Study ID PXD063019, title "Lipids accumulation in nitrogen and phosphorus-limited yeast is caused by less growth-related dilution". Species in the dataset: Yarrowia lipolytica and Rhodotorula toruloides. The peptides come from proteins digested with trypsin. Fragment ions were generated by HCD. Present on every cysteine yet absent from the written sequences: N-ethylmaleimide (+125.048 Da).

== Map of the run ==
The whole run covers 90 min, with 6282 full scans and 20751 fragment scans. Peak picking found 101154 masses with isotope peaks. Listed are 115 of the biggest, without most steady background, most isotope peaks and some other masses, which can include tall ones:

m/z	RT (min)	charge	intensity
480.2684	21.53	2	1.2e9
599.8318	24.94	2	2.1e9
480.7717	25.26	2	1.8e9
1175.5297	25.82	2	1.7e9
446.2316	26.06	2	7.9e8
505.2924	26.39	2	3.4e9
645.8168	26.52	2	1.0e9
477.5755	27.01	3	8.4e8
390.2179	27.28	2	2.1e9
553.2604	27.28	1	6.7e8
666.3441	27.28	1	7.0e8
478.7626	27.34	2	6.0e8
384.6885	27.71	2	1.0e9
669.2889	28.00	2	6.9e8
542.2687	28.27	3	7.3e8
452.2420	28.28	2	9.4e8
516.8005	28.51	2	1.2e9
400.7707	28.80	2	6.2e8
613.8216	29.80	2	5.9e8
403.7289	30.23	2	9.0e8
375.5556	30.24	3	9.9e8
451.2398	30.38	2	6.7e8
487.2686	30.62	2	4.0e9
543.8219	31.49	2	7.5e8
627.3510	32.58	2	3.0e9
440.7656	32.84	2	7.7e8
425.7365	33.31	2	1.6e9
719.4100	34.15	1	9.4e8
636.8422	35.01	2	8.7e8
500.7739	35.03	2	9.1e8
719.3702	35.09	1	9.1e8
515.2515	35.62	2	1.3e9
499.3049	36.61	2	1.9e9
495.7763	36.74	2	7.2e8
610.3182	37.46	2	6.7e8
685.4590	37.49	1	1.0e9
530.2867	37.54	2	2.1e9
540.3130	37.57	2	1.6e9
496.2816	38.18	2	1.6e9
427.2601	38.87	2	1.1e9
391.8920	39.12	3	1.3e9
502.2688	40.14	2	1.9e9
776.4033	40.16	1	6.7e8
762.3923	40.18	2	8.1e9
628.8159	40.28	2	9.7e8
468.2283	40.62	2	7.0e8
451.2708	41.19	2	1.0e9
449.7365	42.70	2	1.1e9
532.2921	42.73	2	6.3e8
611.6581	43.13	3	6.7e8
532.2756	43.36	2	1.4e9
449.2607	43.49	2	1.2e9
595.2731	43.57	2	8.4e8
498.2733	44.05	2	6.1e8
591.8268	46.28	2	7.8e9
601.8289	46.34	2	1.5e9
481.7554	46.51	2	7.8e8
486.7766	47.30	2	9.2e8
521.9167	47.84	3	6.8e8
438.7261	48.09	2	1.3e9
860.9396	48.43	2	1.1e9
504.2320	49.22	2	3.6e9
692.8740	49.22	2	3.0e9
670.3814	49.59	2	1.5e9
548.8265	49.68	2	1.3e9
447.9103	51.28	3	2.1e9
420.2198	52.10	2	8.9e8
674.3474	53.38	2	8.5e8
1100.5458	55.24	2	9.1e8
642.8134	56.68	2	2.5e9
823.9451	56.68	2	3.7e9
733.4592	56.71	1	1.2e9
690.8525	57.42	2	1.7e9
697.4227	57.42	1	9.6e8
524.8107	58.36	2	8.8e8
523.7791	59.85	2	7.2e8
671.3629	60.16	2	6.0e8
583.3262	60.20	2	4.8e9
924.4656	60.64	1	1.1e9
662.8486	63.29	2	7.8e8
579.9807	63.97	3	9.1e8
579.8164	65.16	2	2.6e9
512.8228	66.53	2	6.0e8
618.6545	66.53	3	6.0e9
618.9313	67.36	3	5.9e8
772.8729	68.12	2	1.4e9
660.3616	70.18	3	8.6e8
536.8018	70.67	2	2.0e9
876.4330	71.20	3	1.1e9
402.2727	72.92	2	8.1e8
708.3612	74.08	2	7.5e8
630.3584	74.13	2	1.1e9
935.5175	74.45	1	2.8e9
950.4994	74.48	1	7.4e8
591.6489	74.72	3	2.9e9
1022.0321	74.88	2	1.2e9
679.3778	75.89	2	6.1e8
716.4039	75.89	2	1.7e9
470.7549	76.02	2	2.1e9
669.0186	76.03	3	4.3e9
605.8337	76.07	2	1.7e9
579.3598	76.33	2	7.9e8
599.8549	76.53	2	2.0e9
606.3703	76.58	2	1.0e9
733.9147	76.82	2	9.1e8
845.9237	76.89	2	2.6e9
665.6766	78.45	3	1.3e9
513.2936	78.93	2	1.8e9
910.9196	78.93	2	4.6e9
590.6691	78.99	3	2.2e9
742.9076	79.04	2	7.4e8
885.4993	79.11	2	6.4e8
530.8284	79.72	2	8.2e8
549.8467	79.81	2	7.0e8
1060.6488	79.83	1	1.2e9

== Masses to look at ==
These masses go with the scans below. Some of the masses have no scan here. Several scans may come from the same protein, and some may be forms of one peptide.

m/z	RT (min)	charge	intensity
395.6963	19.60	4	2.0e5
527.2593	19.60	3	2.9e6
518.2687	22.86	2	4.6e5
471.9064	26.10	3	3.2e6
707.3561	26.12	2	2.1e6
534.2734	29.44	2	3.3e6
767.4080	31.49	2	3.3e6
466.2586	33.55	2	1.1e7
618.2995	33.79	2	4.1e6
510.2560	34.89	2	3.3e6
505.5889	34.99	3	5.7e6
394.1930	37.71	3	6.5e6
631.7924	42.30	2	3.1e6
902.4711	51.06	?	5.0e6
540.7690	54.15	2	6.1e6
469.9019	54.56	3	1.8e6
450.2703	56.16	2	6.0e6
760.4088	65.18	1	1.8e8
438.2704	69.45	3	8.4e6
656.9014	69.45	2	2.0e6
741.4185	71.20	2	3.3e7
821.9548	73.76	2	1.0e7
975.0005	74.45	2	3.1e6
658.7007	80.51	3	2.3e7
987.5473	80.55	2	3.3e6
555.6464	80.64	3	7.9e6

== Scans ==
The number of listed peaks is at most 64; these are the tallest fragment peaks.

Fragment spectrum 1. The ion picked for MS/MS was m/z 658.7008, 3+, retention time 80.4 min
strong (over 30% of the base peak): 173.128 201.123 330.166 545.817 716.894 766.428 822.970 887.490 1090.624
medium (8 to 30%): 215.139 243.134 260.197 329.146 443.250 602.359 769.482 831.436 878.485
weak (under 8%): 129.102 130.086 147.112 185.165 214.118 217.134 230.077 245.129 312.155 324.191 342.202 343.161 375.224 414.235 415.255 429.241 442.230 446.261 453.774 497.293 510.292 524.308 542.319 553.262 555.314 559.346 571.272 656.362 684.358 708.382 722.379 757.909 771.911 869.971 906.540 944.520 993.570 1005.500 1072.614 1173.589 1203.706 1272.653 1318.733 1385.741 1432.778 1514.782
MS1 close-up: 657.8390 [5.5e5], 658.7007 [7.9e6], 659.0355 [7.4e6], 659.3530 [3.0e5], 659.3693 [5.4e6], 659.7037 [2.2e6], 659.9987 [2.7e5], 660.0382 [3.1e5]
Best match: SIELVNDLPSHPLLADLK 0.99
Source protein: PROCN (NUC071) domain-domain containing protein (AAT19DRAFT_15176, A0A2T0A6H1)
Ion assignments: {"y1": 147.112, "y2": 260.197, "y3": 375.224, "y4": 446.261, "y5": 559.346, "y7": 769.482, "y8": 906.540, "y8++": 453.774, "y9": 993.570, "y9++": 497.293, "y10": 1090.624, "y10++": 545.817, "y11": 1203.706, "y11++": 602.359, "y12": 1318.733, "y13": 1432.778, "y13++": 716.894, "y14++": 766.428, "y15++": 822.970, "y16++": 887.490, "b2": 201.123, "b3": 330.166, "b4": 443.250, "b5": 542.319, "b6": 656.362, "b13++": 708.382, "y1-H2O": 129.102, "y1-NH3": 130.086, "y10-H2O": 1072.614, "y14-NH3++": 757.909, "y16-H2O++": 878.485, "b3-H2O": 312.155, "b5-H2O": 524.308, "a2": 173.128, "a4": 415.255, "int VN": 214.118, "int IE-CO": 215.139, "int ND": 230.077, "int IE": 243.134, "int ELV-H2O": 324.191, "int VND": 329.146, "int ELV": 342.202, "int NDL": 343.161, "int LVND": 442.230, "int PLLAD": 510.292}

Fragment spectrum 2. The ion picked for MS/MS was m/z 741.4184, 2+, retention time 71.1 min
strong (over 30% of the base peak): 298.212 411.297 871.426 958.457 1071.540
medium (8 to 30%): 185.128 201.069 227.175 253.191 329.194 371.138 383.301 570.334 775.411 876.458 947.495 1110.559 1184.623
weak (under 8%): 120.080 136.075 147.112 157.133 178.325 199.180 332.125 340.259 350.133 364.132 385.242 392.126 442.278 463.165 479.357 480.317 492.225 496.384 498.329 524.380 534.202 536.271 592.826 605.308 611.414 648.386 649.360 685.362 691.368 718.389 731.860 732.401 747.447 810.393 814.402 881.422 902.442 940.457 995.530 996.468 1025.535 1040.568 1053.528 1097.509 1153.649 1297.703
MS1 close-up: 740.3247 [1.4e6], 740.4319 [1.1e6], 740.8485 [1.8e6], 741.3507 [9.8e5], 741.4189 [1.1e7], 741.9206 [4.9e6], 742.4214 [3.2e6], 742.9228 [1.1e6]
Best match: LAILLSGEDGAIGPR 0.99
Source protein: Proteophosphoglycan 5 (FGENESH: predicted gene_12.139, A0A0K3CMB9)
Ion assignments: {"y3": 329.194, "y4": 442.278, "y6": 570.334, "y7": 685.362, "y8": 814.402, "y9": 871.426, "y10": 958.457, "y11": 1071.540, "y11++": 536.271, "y12": 1184.623, "y13": 1297.703, "y13++": 649.360, "b2": 185.128, "b3": 298.212, "b4": 411.297, "b5": 524.380, "b6": 611.414, "b11": 1040.568, "b12": 1153.649, "y10-H2O": 940.457, "y11-H2O": 1053.528, "a2": 157.133, "a4": 383.301, "a5": 496.384, "int IL-CO": 199.180, "int IL": 227.175, "int ILL": 340.259}

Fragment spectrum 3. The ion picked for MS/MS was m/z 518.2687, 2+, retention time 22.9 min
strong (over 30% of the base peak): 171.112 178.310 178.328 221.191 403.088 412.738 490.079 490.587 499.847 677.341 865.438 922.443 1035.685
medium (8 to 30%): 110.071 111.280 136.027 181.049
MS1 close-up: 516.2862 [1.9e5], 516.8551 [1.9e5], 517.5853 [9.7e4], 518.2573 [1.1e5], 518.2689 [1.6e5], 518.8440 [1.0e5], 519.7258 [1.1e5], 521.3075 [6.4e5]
Best match: LGSTGDASSIK 0.90
Source protein: Protein kinase-like domain-containing protein (AAT19DRAFT_12236, A0A2T0AFN6)
Ion assignments: {"y7": 677.341, "y9": 865.438, "y10": 922.443, "b2": 171.112}

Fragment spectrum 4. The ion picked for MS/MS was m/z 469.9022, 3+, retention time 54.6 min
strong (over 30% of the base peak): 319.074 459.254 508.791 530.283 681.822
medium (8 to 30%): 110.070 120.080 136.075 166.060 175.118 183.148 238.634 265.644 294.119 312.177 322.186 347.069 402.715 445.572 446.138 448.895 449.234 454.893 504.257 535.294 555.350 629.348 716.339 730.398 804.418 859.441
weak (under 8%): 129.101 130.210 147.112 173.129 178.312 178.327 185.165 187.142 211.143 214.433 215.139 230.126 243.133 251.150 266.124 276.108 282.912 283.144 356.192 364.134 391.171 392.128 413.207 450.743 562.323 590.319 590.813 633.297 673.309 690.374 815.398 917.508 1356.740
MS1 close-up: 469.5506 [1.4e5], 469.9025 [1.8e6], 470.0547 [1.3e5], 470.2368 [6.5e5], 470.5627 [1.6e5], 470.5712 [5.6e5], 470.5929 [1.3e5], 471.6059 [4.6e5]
Best match: CYVLNQLHHR 0.99
Source protein: PROCN (NUC071) domain-domain containing protein (AAT19DRAFT_15176, A0A2T0A6H1)
Ion assignments: {"y1": 175.118, "y2": 312.177, "y3": 449.234, "y4": 562.323, "y5": 690.374, "y6": 804.418, "y6++": 402.715, "y7": 917.508, "y7++": 459.254, "y8++": 508.791, "y9++": 590.319, "b2": 392.128, "y7-NH3++": 450.743, "a2": 364.134, "int LNQ": 356.192, "Imm-H": 110.070, "Imm-Y": 136.075}

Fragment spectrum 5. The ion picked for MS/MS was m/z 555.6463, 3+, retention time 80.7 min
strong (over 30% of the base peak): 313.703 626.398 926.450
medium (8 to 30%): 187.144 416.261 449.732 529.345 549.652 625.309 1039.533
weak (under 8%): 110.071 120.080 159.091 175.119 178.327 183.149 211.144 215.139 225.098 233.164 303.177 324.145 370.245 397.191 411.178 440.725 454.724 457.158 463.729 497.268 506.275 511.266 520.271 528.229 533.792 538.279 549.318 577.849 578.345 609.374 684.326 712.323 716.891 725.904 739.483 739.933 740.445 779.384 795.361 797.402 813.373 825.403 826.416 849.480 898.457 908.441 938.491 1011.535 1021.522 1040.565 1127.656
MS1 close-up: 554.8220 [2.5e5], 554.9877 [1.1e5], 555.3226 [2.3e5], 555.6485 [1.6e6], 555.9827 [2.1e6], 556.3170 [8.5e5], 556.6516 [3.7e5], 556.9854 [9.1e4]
Best match: TIWHSPGFLPLLQR 0.99
Source protein: Putative UbiE/COQ5 family methyltransferase (AAT19DRAFT_8873, A0A2T0AIF7)
Ion assignments: {"y1": 175.119, "y2": 303.177, "y3": 416.261, "y4": 529.345, "y5": 626.398, "y5++": 313.703, "y6": 739.483, "y6++": 370.245, "y10": 1127.656, "y12++": 725.904, "b2": 215.139, "b4": 538.279, "b5": 625.309, "b7": 779.384, "b8": 926.450, "b8++": 463.729, "b9": 1039.533, "b9++": 520.271, "y5-NH3": 609.374, "y12-H2O++": 716.891, "b8-H2O": 908.441, "b8-H2O++": 454.724, "b9-H2O": 1021.522, "b9-H2O++": 511.266, "a2": 187.144, "a8": 898.457, "a9": 1011.535, "int LP-CO": 183.149, "int LP": 211.144, "int HS": 225.098, "int WH": 324.145, "int WHS": 411.178, "Imm-H": 110.071, "Imm-F": 120.080, "Imm-W": 159.091}

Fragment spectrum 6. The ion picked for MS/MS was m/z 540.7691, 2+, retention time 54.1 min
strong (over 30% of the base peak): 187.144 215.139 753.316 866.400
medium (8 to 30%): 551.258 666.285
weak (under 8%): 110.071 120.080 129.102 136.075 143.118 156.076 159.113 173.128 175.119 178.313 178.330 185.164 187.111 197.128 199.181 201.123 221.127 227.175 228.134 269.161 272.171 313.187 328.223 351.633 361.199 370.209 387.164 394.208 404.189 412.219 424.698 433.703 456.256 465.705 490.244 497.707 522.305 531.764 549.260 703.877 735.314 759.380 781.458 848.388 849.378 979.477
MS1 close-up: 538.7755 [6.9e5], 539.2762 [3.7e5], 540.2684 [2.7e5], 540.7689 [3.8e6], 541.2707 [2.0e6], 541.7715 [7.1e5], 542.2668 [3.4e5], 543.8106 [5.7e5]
Best match: TLLSDFNDR 0.99
Source protein: PROCN (NUC071) domain-domain containing protein (AAT19DRAFT_15176, A0A2T0A6H1)
Ion assignments: {"y1": 175.119, "y3": 404.189, "y4": 551.258, "y5": 666.285, "y6": 753.316, "y7": 866.400, "y7++": 433.703, "y8": 979.477, "y8++": 490.244, "b2": 215.139, "b3": 328.223, "y3-NH3": 387.164, "y7-H2O": 848.388, "y7-NH3": 849.378, "y7-H2O++": 424.698, "b2-H2O": 197.128, "a2": 187.144, "p-H2O++": 531.764, "int LS-CO": 173.128, "int LL-CO": 199.181, "int LS": 201.123, "int LL": 227.175, "Imm-F": 120.080}

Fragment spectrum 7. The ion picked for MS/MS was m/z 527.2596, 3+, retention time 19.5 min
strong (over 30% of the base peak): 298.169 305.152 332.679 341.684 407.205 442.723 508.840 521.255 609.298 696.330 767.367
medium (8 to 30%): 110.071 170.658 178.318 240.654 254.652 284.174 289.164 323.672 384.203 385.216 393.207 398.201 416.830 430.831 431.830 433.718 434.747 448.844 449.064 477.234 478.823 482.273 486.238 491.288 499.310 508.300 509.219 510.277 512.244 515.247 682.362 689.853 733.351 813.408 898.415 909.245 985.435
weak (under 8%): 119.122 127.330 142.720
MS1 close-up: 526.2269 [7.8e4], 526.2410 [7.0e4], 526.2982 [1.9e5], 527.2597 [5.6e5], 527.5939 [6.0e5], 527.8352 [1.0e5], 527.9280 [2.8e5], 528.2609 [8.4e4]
Best match: RLTHSSMASPSYSR 0.99
Source protein: Proteophosphoglycan 5 (FGENESH: predicted gene_12.139, A0A0K3CMB9)
Ion assignments: {"y4": 512.244, "y5": 609.298, "y5++": 305.152, "y6": 696.330, "y7": 767.367, "y8": 898.415, "y9": 985.435, "b4": 508.300, "b4++": 254.652, "b5++": 298.169, "b6": 682.362, "b6++": 341.684, "b7": 813.408, "b7++": 407.205, "b8++": 442.723, "b9++": 486.238, "b5-H2O++": 289.164, "b6-H2O++": 332.679, "b7-H2O++": 398.201, "b8-H2O++": 433.718, "b9-H2O++": 477.234, "p-H2O+++": 521.255, "Imm-H": 110.071}

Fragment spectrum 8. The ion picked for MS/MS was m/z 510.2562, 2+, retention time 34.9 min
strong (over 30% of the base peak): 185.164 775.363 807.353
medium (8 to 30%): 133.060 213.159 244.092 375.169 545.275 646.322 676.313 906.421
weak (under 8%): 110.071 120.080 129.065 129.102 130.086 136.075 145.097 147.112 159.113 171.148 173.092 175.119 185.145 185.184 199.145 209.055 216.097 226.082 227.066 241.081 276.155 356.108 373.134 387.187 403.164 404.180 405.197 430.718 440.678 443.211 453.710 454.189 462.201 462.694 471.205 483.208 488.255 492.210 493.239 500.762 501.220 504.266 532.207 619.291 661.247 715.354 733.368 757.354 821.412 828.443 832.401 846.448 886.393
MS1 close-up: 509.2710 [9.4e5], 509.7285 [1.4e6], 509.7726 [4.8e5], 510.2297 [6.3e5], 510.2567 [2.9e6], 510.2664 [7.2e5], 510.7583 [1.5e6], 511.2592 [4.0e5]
Best match: IVMGDVEEK 0.99
Source protein: Putative UbiE/COQ5 family methyltransferase (AAT19DRAFT_8873, A0A2T0AIF7)
Ion assignments: {"y1": 147.112, "y2": 276.155, "y3": 405.197, "y4": 504.266, "y5": 619.291, "y6": 676.313, "y7": 807.353, "y7++": 404.180, "y8": 906.421, "y8++": 453.710, "b2": 213.159, "y1-H2O": 129.102, "y1-NH3": 130.086, "y3-H2O": 387.187, "a2": 185.164, "int VMGD": 403.164}

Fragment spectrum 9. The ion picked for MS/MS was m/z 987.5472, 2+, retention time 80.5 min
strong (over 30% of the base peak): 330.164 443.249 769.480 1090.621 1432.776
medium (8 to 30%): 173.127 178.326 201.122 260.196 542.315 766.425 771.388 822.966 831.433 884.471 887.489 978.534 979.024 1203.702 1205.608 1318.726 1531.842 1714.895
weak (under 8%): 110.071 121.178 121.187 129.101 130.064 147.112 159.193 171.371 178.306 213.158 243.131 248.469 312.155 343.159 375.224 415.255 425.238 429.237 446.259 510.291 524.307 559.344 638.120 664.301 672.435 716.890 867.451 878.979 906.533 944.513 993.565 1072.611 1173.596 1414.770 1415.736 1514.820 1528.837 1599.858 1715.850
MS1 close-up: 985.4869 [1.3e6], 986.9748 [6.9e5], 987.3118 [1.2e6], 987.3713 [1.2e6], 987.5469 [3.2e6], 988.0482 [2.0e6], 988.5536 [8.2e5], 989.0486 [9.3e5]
Same neutral mass as scan 1, at another charge and at about the same time. The peaks in common include scan 1's y10, y11, y12, y13, y13++, y14++, y15++ and y16++.
Best match: SIELVNDLPSHPLLADLK 0.99
Source protein: PROCN (NUC071) domain-domain containing protein (AAT19DRAFT_15176, A0A2T0A6H1)
Ion assignments: {"y1": 147.112, "y2": 260.196, "y3": 375.224, "y4": 446.259, "y5": 559.344, "y6": 672.435, "y7": 769.480, "y8": 906.533, "y9": 993.565, "y10": 1090.621, "y11": 1203.702, "y12": 1318.726, "y13": 1432.776, "y13++": 716.890, "y14": 1531.842, "y14++": 766.425, "y15++": 822.966, "y16++": 887.489, "b2": 201.122, "b3": 330.164, "b4": 443.249, "b5": 542.315, "b7": 771.388, "b8": 884.471, "b11": 1205.608, "b13": 1415.736, "b14": 1528.837, "b15": 1599.858, "b16": 1714.895, "y1-H2O": 129.101, "y4-NH3": 429.237, "y10-H2O": 1072.611, "y13-H2O": 1414.770, "y14-NH3": 1514.820, "y16-NH3++": 878.979, "b3-H2O": 312.155, "b4-H2O": 425.238, "b5-H2O": 524.307, "b8-NH3": 867.451, "a2": 173.127, "a4": 415.255, "p-H2O++": 978.534, "p-NH3++": 979.024, "int LV": 213.158, "int IE": 243.131, "int NDL": 343.159, "int PLLAD": 510.291, "Imm-H": 110.071}

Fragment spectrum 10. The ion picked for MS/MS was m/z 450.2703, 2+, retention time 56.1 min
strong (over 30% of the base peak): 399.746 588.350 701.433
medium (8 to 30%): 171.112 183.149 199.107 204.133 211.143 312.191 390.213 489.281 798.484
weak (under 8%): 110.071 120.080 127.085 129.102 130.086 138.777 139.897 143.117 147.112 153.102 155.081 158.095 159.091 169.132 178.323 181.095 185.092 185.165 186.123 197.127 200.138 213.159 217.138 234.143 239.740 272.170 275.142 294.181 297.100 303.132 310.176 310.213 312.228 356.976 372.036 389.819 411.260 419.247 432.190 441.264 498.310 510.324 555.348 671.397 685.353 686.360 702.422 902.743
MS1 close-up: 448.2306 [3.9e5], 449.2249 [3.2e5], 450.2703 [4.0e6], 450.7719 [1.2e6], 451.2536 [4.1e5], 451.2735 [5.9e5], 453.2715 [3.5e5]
Best match: TPLVVWGK 0.99
Source protein: GPI ethanolamine phosphate transferase 1 (FGENESH: predicted gene_9.457, A0A0K3CLC2)
Ion assignments: {"y1": 147.112, "y2": 204.133, "y3": 390.213, "y4": 489.281, "y5": 588.350, "y6": 701.433, "y7": 798.484, "y7++": 399.746, "b2": 199.107, "b3": 312.191, "b4": 411.260, "b5": 510.324, "y1-H2O": 129.102, "y1-NH3": 130.086, "y2-H2O": 186.123, "b2-H2O": 181.095, "b3-H2O": 294.181, "a2": 171.112, "p-H2O++": 441.264, "int PL-CO": 183.149, "int LV-CO": 185.165, "int PL": 211.143, "int LV": 213.159, "int PLV": 310.213, "int LVV": 312.228, "int LVVW": 498.310, "Imm-W": 159.091}

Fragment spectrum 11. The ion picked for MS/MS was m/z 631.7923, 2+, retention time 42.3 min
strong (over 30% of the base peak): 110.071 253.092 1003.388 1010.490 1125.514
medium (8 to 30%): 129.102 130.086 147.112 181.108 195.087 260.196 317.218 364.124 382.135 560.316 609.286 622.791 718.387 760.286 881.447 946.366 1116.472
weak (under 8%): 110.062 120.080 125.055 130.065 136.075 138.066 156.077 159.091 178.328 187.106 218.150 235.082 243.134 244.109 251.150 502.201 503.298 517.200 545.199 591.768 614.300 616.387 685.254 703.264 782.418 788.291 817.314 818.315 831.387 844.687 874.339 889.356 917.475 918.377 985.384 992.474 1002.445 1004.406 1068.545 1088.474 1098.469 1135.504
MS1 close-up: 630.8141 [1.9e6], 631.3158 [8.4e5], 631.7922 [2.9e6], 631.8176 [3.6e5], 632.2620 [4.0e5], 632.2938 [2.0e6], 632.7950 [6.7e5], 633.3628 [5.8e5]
Best match: HDEYSAGWGLK 0.99
Source protein: GPI ethanolamine phosphate transferase 1 (FGENESH: predicted gene_9.457, A0A0K3CLC2)
Ion assignments: {"y1": 147.112, "y2": 260.196, "y3": 317.218, "y4": 503.298, "y5": 560.316, "y7": 718.387, "y8": 881.447, "y9": 1010.490, "y10": 1125.514, "b2": 253.092, "b3": 382.135, "b4": 545.199, "b6": 703.264, "b7": 760.286, "b8": 946.366, "b9": 1003.388, "b9++": 502.201, "b10": 1116.472, "y1-H2O": 129.102, "y1-NH3": 130.086, "y9-H2O": 992.474, "b2-H2O": 235.082, "b3-H2O": 364.124, "b6-H2O": 685.254, "b9-H2O": 985.384, "b10-H2O": 1098.469, "a4": 517.200, "a8": 918.377, "a10": 1088.474, "p-H2O++": 622.791, "int GW": 244.109, "Imm-H": 110.071, "Imm-Y": 136.075, "Imm-W": 159.091}

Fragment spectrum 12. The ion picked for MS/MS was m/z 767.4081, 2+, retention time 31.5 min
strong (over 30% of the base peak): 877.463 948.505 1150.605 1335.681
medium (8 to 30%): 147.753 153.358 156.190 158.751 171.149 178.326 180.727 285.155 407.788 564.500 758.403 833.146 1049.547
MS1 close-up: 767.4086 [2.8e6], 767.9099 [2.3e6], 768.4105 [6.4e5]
Best match: VVGGATTAPSVASTSTK 0.90
Source protein: Protein kinase-like domain-containing protein (AAT19DRAFT_12236, A0A2T0AFN6)
Ion assignments: {"y9": 877.463, "y10": 948.505, "y11": 1049.547, "y12": 1150.605, "y15": 1335.681, "a2": 171.149, "p-H2O++": 758.403, "int VGGA": 285.155}

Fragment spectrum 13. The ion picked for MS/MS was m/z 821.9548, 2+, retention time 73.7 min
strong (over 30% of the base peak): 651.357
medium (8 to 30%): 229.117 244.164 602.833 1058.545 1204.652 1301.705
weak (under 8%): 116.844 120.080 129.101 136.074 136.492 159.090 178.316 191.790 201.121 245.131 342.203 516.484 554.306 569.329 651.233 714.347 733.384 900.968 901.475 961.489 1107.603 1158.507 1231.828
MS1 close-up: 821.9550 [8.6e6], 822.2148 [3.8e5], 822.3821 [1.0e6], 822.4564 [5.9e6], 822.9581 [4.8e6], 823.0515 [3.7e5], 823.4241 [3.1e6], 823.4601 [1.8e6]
Best match: DLLPPPAQELPVEPK 0.99
Source protein: RHTO0S08e04522g1_1 (RHTO0S_08e04522g, A0A061B749)
Ion assignments: {"y2": 244.164, "y5": 569.329, "y10": 1107.603, "y10++": 554.306, "y11": 1204.652, "y11++": 602.833, "y12": 1301.705, "y12++": 651.357, "b2": 229.117, "b3": 342.203, "b9": 961.489, "y1-H2O": 129.101, "a2": 201.121}

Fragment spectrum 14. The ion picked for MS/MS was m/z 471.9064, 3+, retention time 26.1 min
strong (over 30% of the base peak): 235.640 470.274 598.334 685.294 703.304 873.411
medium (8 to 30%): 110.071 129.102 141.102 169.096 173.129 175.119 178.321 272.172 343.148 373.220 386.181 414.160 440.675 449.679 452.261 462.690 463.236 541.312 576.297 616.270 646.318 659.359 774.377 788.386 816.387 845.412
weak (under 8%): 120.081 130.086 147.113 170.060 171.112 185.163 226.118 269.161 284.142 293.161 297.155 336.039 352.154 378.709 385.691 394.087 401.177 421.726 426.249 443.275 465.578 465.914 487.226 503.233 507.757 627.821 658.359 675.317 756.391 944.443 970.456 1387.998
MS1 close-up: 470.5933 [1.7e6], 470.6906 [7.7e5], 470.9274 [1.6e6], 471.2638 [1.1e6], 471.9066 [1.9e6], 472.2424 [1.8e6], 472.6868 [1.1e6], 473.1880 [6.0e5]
Best match: RNDTESIGAPTPR 0.99
Source protein: Transcription initiation factor tfiid 55 kDa subunit (AAT19DRAFT_15330, A0A2T0A6X5)
Ion assignments: {"y1": 175.119, "y2": 272.172, "y3": 373.220, "y4": 470.274, "y4++": 235.640, "y5": 541.312, "y6": 598.334, "b3": 386.181, "b4": 487.226, "b5": 616.270, "b6": 703.304, "b6++": 352.154, "b7": 816.387, "b8": 873.411, "b9": 944.443, "y4-H2O": 452.261, "b6-H2O": 685.294, "b6-H2O++": 343.148, "a8": 845.412, "int AP-CO": 141.102, "int AP": 169.096, "int IG": 171.112, "int GAP": 226.118}

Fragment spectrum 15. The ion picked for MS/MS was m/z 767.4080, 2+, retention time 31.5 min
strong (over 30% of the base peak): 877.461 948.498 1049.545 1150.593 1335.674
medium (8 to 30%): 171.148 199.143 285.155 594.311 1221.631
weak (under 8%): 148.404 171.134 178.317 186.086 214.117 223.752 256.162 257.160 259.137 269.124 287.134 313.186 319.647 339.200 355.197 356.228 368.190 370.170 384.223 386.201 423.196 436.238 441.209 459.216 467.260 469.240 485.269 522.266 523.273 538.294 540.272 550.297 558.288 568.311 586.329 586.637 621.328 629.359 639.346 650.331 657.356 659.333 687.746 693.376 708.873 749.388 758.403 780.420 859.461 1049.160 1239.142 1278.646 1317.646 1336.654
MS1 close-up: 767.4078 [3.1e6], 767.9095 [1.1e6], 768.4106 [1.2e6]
Same precursor as scan 12 and at about the same time. Shared peaks include scan 12's y9, y10, y11, y12 and y15.
Best match: VVGGATTAPSVASTSTK 0.99
Source protein: Protein kinase-like domain-containing protein (AAT19DRAFT_12236, A0A2T0AFN6)
Ion assignments: {"y4": 436.238, "y5": 523.273, "y6": 594.311, "y7": 693.376, "y9": 877.461, "y10": 948.498, "y11": 1049.545, "y12": 1150.593, "y13": 1221.631, "y14": 1278.646, "y15": 1335.674, "b2": 199.143, "b3": 256.162, "b4": 313.186, "b5": 384.223, "b6": 485.269, "b8": 657.356, "y9-H2O": 859.461, "y15-H2O": 1317.646, "y15-H2O++": 659.333, "y16-H2O++": 708.873, "b6-H2O": 467.260, "b7-H2O": 568.311, "b8-H2O": 639.346, "a2": 171.148, "a5": 356.228, "a8": 629.359, "p-H2O++": 758.403, "int GGA": 186.086, "int VGG": 214.117, "int VGGA": 285.155, "int GGAT": 287.134, "int APSV": 355.197}

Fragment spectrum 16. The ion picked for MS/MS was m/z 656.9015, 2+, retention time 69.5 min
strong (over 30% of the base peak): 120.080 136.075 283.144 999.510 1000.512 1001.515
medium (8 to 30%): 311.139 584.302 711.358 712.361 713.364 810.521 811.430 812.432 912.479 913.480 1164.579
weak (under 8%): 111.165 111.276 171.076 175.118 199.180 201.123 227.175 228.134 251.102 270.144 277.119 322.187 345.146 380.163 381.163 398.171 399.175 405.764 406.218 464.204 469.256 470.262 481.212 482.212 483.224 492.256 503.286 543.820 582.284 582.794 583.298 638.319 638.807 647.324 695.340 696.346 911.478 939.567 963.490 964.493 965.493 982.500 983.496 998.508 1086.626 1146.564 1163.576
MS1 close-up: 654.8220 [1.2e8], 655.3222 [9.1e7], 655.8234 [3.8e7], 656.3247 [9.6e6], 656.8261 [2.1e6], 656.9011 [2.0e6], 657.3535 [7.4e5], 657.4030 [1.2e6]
Best match: LLFEPLLSRPK 0.85
Source protein: Protein kinase-like domain-containing protein (AAT19DRAFT_12236, A0A2T0AFN6)
Ion assignments: {"y7": 810.521, "y7++": 405.764, "y8": 939.567, "y9": 1086.626, "y9++": 543.820, "b2": 227.175, "b4": 503.286, "a2": 199.180, "Imm-F": 120.080}

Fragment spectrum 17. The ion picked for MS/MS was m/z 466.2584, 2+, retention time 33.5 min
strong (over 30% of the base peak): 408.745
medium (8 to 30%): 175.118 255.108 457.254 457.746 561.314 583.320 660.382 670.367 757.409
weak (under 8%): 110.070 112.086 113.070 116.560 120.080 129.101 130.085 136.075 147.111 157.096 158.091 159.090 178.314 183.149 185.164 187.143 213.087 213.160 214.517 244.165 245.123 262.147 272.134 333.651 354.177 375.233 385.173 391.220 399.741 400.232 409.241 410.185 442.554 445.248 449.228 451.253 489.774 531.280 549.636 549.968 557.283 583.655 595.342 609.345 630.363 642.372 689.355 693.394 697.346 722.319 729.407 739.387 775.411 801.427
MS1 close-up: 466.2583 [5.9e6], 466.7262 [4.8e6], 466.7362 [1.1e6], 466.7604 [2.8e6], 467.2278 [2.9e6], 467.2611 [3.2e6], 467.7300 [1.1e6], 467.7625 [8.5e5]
Best match: DRVWLSR 0.99
Source protein: Proteophosphoglycan 5 (FGENESH: predicted gene_12.139, A0A0K3CMB9)
Ion assignments: {"y1": 175.118, "y2": 262.147, "y3": 375.233, "y4": 561.314, "y5": 660.382, "y6++": 408.745, "b2": 272.134, "b4": 557.283, "b5": 670.367, "y1-NH3": 158.091, "y2-NH3": 245.123, "y5-H2O": 642.372, "y6-H2O++": 399.741, "y6-NH3++": 400.232, "b2-NH3": 255.108, "b3-NH3": 354.177, "b6-H2O": 739.387, "p-H2O++": 457.254, "p-NH3++": 457.746, "Imm-R-NH3": 112.086, "Imm-W": 159.090}

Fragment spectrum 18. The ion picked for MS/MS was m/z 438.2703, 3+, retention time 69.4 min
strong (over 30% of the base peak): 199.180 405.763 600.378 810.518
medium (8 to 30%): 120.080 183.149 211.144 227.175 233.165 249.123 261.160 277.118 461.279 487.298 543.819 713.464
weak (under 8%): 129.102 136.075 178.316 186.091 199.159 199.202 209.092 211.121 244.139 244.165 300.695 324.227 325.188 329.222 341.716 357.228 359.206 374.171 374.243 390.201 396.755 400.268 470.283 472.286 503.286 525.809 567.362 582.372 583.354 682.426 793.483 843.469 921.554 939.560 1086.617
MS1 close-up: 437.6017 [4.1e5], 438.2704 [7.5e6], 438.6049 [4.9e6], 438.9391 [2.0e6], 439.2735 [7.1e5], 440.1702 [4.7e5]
Same neutral mass as scan 16, in a different charge state and at about the same time. The peaks in common include scan 16's b2, b4, y7, y7++, y8 and y9++.
Best match: LLFEPLLSRPK 0.99
Source protein: Protein kinase-like domain-containing protein (AAT19DRAFT_12236, A0A2T0AFN6)
Ion assignments: {"y2": 244.165, "y3": 400.268, "y4": 487.298, "y5": 600.378, "y5++": 300.695, "y6": 713.464, "y7": 810.518, "y7++": 405.763, "y8": 939.560, "y8++": 470.283, "y9++": 543.819, "b2": 227.175, "b3": 374.243, "b4": 503.286, "y1-H2O": 129.102, "y5-H2O": 582.372, "y5-NH3": 583.354, "y7-H2O++": 396.755, "y8-H2O": 921.554, "y8-H2O++": 461.279, "a2": 199.180, "int PL-CO": 183.149, "int PL": 211.144, "int LF-CO": 233.165, "int SR": 244.139, "int FE-CO": 249.123, "int LF": 261.160, "int FE": 277.118, "int PLL": 324.227, "int FEP": 374.171, "int LFE": 390.201, "int PLLSR": 567.362, "Imm-F": 120.080}

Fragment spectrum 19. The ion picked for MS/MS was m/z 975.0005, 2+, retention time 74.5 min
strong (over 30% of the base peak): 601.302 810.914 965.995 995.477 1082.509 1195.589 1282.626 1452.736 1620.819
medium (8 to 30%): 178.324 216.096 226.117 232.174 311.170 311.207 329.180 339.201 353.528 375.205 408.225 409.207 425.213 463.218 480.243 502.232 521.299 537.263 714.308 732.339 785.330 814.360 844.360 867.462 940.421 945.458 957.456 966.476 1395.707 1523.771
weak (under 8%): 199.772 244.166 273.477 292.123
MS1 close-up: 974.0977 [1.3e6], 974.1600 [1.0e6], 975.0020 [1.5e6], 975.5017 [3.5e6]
Best match: QSLPAGLSLSPLASSDYSR 0.99
Source protein: Glucosamine 6-phosphate N-acetyltransferase (FGENESH: predicted gene_2.496, A0A0K3CE61)
Ion assignments: {"y3": 425.213, "y6": 714.308, "y7": 785.330, "y9": 995.477, "y10": 1082.509, "y11": 1195.589, "y12": 1282.626, "y13": 1395.707, "y14": 1452.736, "y15": 1523.771, "y16": 1620.819, "y16++": 810.914, "y17++": 867.462, "b2": 216.096, "b3": 329.180, "b3-H2O": 311.170, "b4-H2O": 408.225, "b4-NH3": 409.207, "b5-NH3": 480.243, "b6-NH3": 537.263, "p-H2O++": 965.995, "p-NH3++": 966.476, "int PAG": 226.117, "int LPAG": 339.201}

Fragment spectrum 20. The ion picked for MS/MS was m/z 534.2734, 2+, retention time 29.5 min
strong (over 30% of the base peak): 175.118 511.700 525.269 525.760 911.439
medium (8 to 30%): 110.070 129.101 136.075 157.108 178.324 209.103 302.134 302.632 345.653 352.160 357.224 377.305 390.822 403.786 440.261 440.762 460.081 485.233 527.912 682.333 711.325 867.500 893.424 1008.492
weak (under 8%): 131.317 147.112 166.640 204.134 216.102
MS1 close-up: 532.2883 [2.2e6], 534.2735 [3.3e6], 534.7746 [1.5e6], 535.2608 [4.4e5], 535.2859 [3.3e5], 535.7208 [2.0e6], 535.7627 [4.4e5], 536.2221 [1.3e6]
Best match: RSLPCPNR 0.60
Source protein: Glycoside hydrolase family 15 protein (Rt10032_c03g1531, A0A511KDN3), if the peptide is right
Ion assignments: {"y1": 175.118, "y5": 711.325, "y7": 911.439, "b3": 357.224, "b5": 682.333, "b7": 893.424, "y1-H2O": 157.108, "p-H2O++": 525.269, "p-NH3++": 525.760}

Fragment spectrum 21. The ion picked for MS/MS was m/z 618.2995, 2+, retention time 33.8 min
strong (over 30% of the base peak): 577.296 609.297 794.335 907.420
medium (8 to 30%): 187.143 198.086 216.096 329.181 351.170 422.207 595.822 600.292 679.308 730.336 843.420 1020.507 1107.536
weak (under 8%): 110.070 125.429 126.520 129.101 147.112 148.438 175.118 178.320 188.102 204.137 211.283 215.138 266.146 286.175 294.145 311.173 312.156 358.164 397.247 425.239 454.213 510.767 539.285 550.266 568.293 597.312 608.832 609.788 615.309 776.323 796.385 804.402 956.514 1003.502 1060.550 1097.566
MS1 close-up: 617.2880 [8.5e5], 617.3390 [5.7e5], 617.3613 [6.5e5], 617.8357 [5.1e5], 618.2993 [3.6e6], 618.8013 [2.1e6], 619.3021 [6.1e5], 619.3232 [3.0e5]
Best match: QSLLDEQAGM[Oxidation]K 0.99
Source protein: BY PROTMAP: gi|472586290|gb|EMS23818.1| rRNA processing protein [Rhodosporidium toruloides NP11] gi|647397624|emb|CDR40811.1| RHTO0S05e07514g1_1 [Rhodosporidium toruloides] (FGENESH: predicted gene_12.169, A0A0K3CME6)
Ion assignments: {"y1": 147.112, "y2": 294.145, "y3": 351.170, "y4": 422.207, "y5": 550.266, "y6": 679.308, "y7": 794.335, "y8": 907.420, "y8++": 454.213, "y9": 1020.507, "y10": 1107.536, "b2": 216.096, "b3": 329.181, "y1-H2O": 129.101, "y6-CH4SO": 615.309, "y7-CH4SO": 730.336, "y7-H2O": 776.323, "y8-CH4SO": 843.420, "b2-H2O": 198.086, "b3-H2O": 311.173, "b3-NH3": 312.156, "b4-NH3": 425.239, "b5-H2O": 539.285, "b7-H2O": 796.385, "a2": 188.102, "p-H2O++": 609.297, "p-NH3++": 609.788, "int LDE": 358.164}

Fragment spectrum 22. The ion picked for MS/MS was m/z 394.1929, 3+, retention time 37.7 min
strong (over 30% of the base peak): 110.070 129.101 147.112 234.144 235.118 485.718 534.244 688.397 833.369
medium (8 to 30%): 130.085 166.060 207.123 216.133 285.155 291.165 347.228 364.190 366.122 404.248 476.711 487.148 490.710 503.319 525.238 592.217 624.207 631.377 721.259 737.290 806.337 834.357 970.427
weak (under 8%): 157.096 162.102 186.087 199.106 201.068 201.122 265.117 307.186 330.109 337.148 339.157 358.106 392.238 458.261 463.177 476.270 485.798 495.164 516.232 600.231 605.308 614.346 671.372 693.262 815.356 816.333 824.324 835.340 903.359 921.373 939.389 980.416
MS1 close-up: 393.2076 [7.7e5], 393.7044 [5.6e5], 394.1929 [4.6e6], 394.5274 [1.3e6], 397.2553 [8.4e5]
Best match: LPHCEELSK 0.99
Source protein: J domain-containing protein (AAT19DRAFT_11981, A0A2T0AEZ5)
Ion assignments: {"y1": 147.112, "y2": 234.144, "y3": 347.228, "y4": 476.270, "y5": 605.308, "y6": 833.369, "y7": 970.427, "y7++": 485.718, "y8++": 534.244, "y1-H2O": 129.101, "y1-NH3": 130.085, "y2-H2O": 216.133, "y4-H2O": 458.261, "y6-H2O": 815.356, "y7-H2O++": 476.711, "y8-H2O++": 525.238, "b6-H2O": 816.333, "int LS": 201.122, "int PH-CO": 207.123, "int PH": 235.118, "int CE-CO": 330.109, "int CE": 358.106, "int HC": 366.122, "int PHC": 463.177, "int CEE": 487.148, "int HCE": 495.164, "int PHCE": 592.217, "int CEEL": 600.231, "int HCEE": 624.207, "int PHCEE": 721.259, "Imm-H": 110.070}

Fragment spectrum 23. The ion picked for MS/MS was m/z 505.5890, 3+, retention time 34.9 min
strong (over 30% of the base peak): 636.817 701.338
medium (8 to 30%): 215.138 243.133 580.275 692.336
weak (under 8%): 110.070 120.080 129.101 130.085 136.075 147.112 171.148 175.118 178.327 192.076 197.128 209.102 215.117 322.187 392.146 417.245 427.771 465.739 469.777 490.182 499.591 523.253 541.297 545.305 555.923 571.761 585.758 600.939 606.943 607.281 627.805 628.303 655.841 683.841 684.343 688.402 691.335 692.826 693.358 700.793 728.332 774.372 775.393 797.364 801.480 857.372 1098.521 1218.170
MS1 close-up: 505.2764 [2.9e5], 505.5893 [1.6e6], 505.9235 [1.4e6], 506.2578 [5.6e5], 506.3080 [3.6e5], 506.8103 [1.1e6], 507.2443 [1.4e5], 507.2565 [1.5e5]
Best match: LELNDRNDQLER 0.99
Source protein: J domain-containing protein (AAT19DRAFT_11981, A0A2T0AEZ5)
Ion assignments: {"y1": 175.118, "y3": 417.245, "y4": 545.305, "y6": 774.372, "y7++": 465.739, "y8++": 523.253, "y9++": 580.275, "y10++": 636.817, "y11++": 701.338, "b2": 243.133, "b9": 1098.521, "y9-NH3++": 571.761, "y10-NH3++": 628.303, "y11-H2O++": 692.336, "y11-NH3++": 692.826, "a2": 215.138}

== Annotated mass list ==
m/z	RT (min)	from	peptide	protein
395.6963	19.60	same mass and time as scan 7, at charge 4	RLTHSSMASPSYSR	Proteophosphoglycan 5 (A0A0K3CMB9)
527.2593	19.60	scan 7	RLTHSSMASPSYSR	Proteophosphoglycan 5 (A0A0K3CMB9)
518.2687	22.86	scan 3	LGSTGDASSIK	Protein kinase-like domain-containing protein (A0A2T0AFN6)
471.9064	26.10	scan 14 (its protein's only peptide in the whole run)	RNDTESIGAPTPR	Transcription initiation factor tfiid 55 kDa subunit (A0A2T0A6X5) (rests on one peptide)
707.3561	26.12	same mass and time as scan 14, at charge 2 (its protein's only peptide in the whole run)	RNDTESIGAPTPR	Transcription initiation factor tfiid 55 kDa subunit (A0A2T0A6X5) (rests on one peptide)
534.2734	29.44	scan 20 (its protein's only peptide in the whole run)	RSLPCPNR (uncertain)	Glycoside hydrolase family 15 protein (A0A511KDN3), if the peptide is right (rests on one peptide)
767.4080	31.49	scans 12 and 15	VVGGATTAPSVASTSTK	Protein kinase-like domain-containing protein (A0A2T0AFN6)
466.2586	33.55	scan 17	DRVWLSR	Proteophosphoglycan 5 (A0A0K3CMB9)
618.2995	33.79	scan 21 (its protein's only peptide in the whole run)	QSLLDEQAGM[Oxidation]K	BY PROTMAP: gi|472586290|gb|EMS23818.1| rRNA processing protein [Rhodosporidium toruloides NP11] gi|647397624|emb|CDR40811.1| RHTO0S05e07514g1_1 [Rhodosporidium toruloides] (A0A0K3CME6) (rests on one peptide)
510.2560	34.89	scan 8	IVMGDVEEK	Putative UbiE/COQ5 family methyltransferase (A0A2T0AIF7)
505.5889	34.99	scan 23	LELNDRNDQLER	J domain-containing protein (A0A2T0AEZ5)
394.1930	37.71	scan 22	LPHCEELSK	J domain-containing protein (A0A2T0AEZ5)
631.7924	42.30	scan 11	HDEYSAGWGLK	GPI ethanolamine phosphate transferase 1 (A0A0K3CLC2)
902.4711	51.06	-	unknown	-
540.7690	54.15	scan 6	TLLSDFNDR	PROCN (NUC071) domain-domain containing protein (A0A2T0A6H1)
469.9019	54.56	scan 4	CYVLNQLHHR	PROCN (NUC071) domain-domain containing protein (A0A2T0A6H1)
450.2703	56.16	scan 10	TPLVVWGK	GPI ethanolamine phosphate transferase 1 (A0A0K3CLC2)
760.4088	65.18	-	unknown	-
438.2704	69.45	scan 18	LLFEPLLSRPK	Protein kinase-like domain-containing protein (A0A2T0AFN6)
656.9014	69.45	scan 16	LLFEPLLSRPK	Protein kinase-like domain-containing protein (A0A2T0AFN6)
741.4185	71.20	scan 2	LAILLSGEDGAIGPR	Proteophosphoglycan 5 (A0A0K3CMB9)
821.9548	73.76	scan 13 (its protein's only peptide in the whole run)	DLLPPPAQELPVEPK	RHTO0S08e04522g1_1 (A0A061B749) (rests on one peptide)
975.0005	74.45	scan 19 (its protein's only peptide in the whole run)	QSLPAGLSLSPLASSDYSR	Glucosamine 6-phosphate N-acetyltransferase (A0A0K3CE61) (rests on one peptide)
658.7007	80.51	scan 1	SIELVNDLPSHPLLADLK	PROCN (NUC071) domain-domain containing protein (A0A2T0A6H1)
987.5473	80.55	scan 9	SIELVNDLPSHPLLADLK	PROCN (NUC071) domain-domain containing protein (A0A2T0A6H1)
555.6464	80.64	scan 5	TIWHSPGFLPLLQR	Putative UbiE/COQ5 family methyltransferase (A0A2T0AIF7)

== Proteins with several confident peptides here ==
- Scans 1, 4, 6 and 9: 3 peptides of PROCN (NUC071) domain-domain containing protein (AAT19DRAFT_15176, A0A2T0A6H1). These scans cover residues 219-227, 439-448 and 2143-2160 of its 2321 residues.
- Scans 2, 7 and 17: 3 peptides of Proteophosphoglycan 5 (FGENESH: predicted gene_12.139, A0A0K3CMB9). These scans cover residues 220-226, 394-407 and 531-545 of its 574 residues.
- Scans 3, 12, 15, 16 and 18: 3 peptides of Protein kinase-like domain-containing protein (AAT19DRAFT_12236, A0A2T0AFN6). These scans cover residues 241-257, 415-425 and 676-686 of its 842 residues.
- Scans 5 and 8: 2 peptides of Putative UbiE/COQ5 family methyltransferase (AAT19DRAFT_8873, A0A2T0AIF7). These scans cover residues 103-111 and 180-193 of its 292 residues.
- Scans 10 and 11: 2 peptides of GPI ethanolamine phosphate transferase 1 (FGENESH: predicted gene_9.457, A0A0K3CLC2). These scans cover residues 333-340 and 354-364 of its 964 residues.
- Scans 22 and 23: 2 peptides of J domain-containing protein (AAT19DRAFT_11981, A0A2T0AEZ5). These scans cover residues 449-460 and 482-490 of its 498 residues.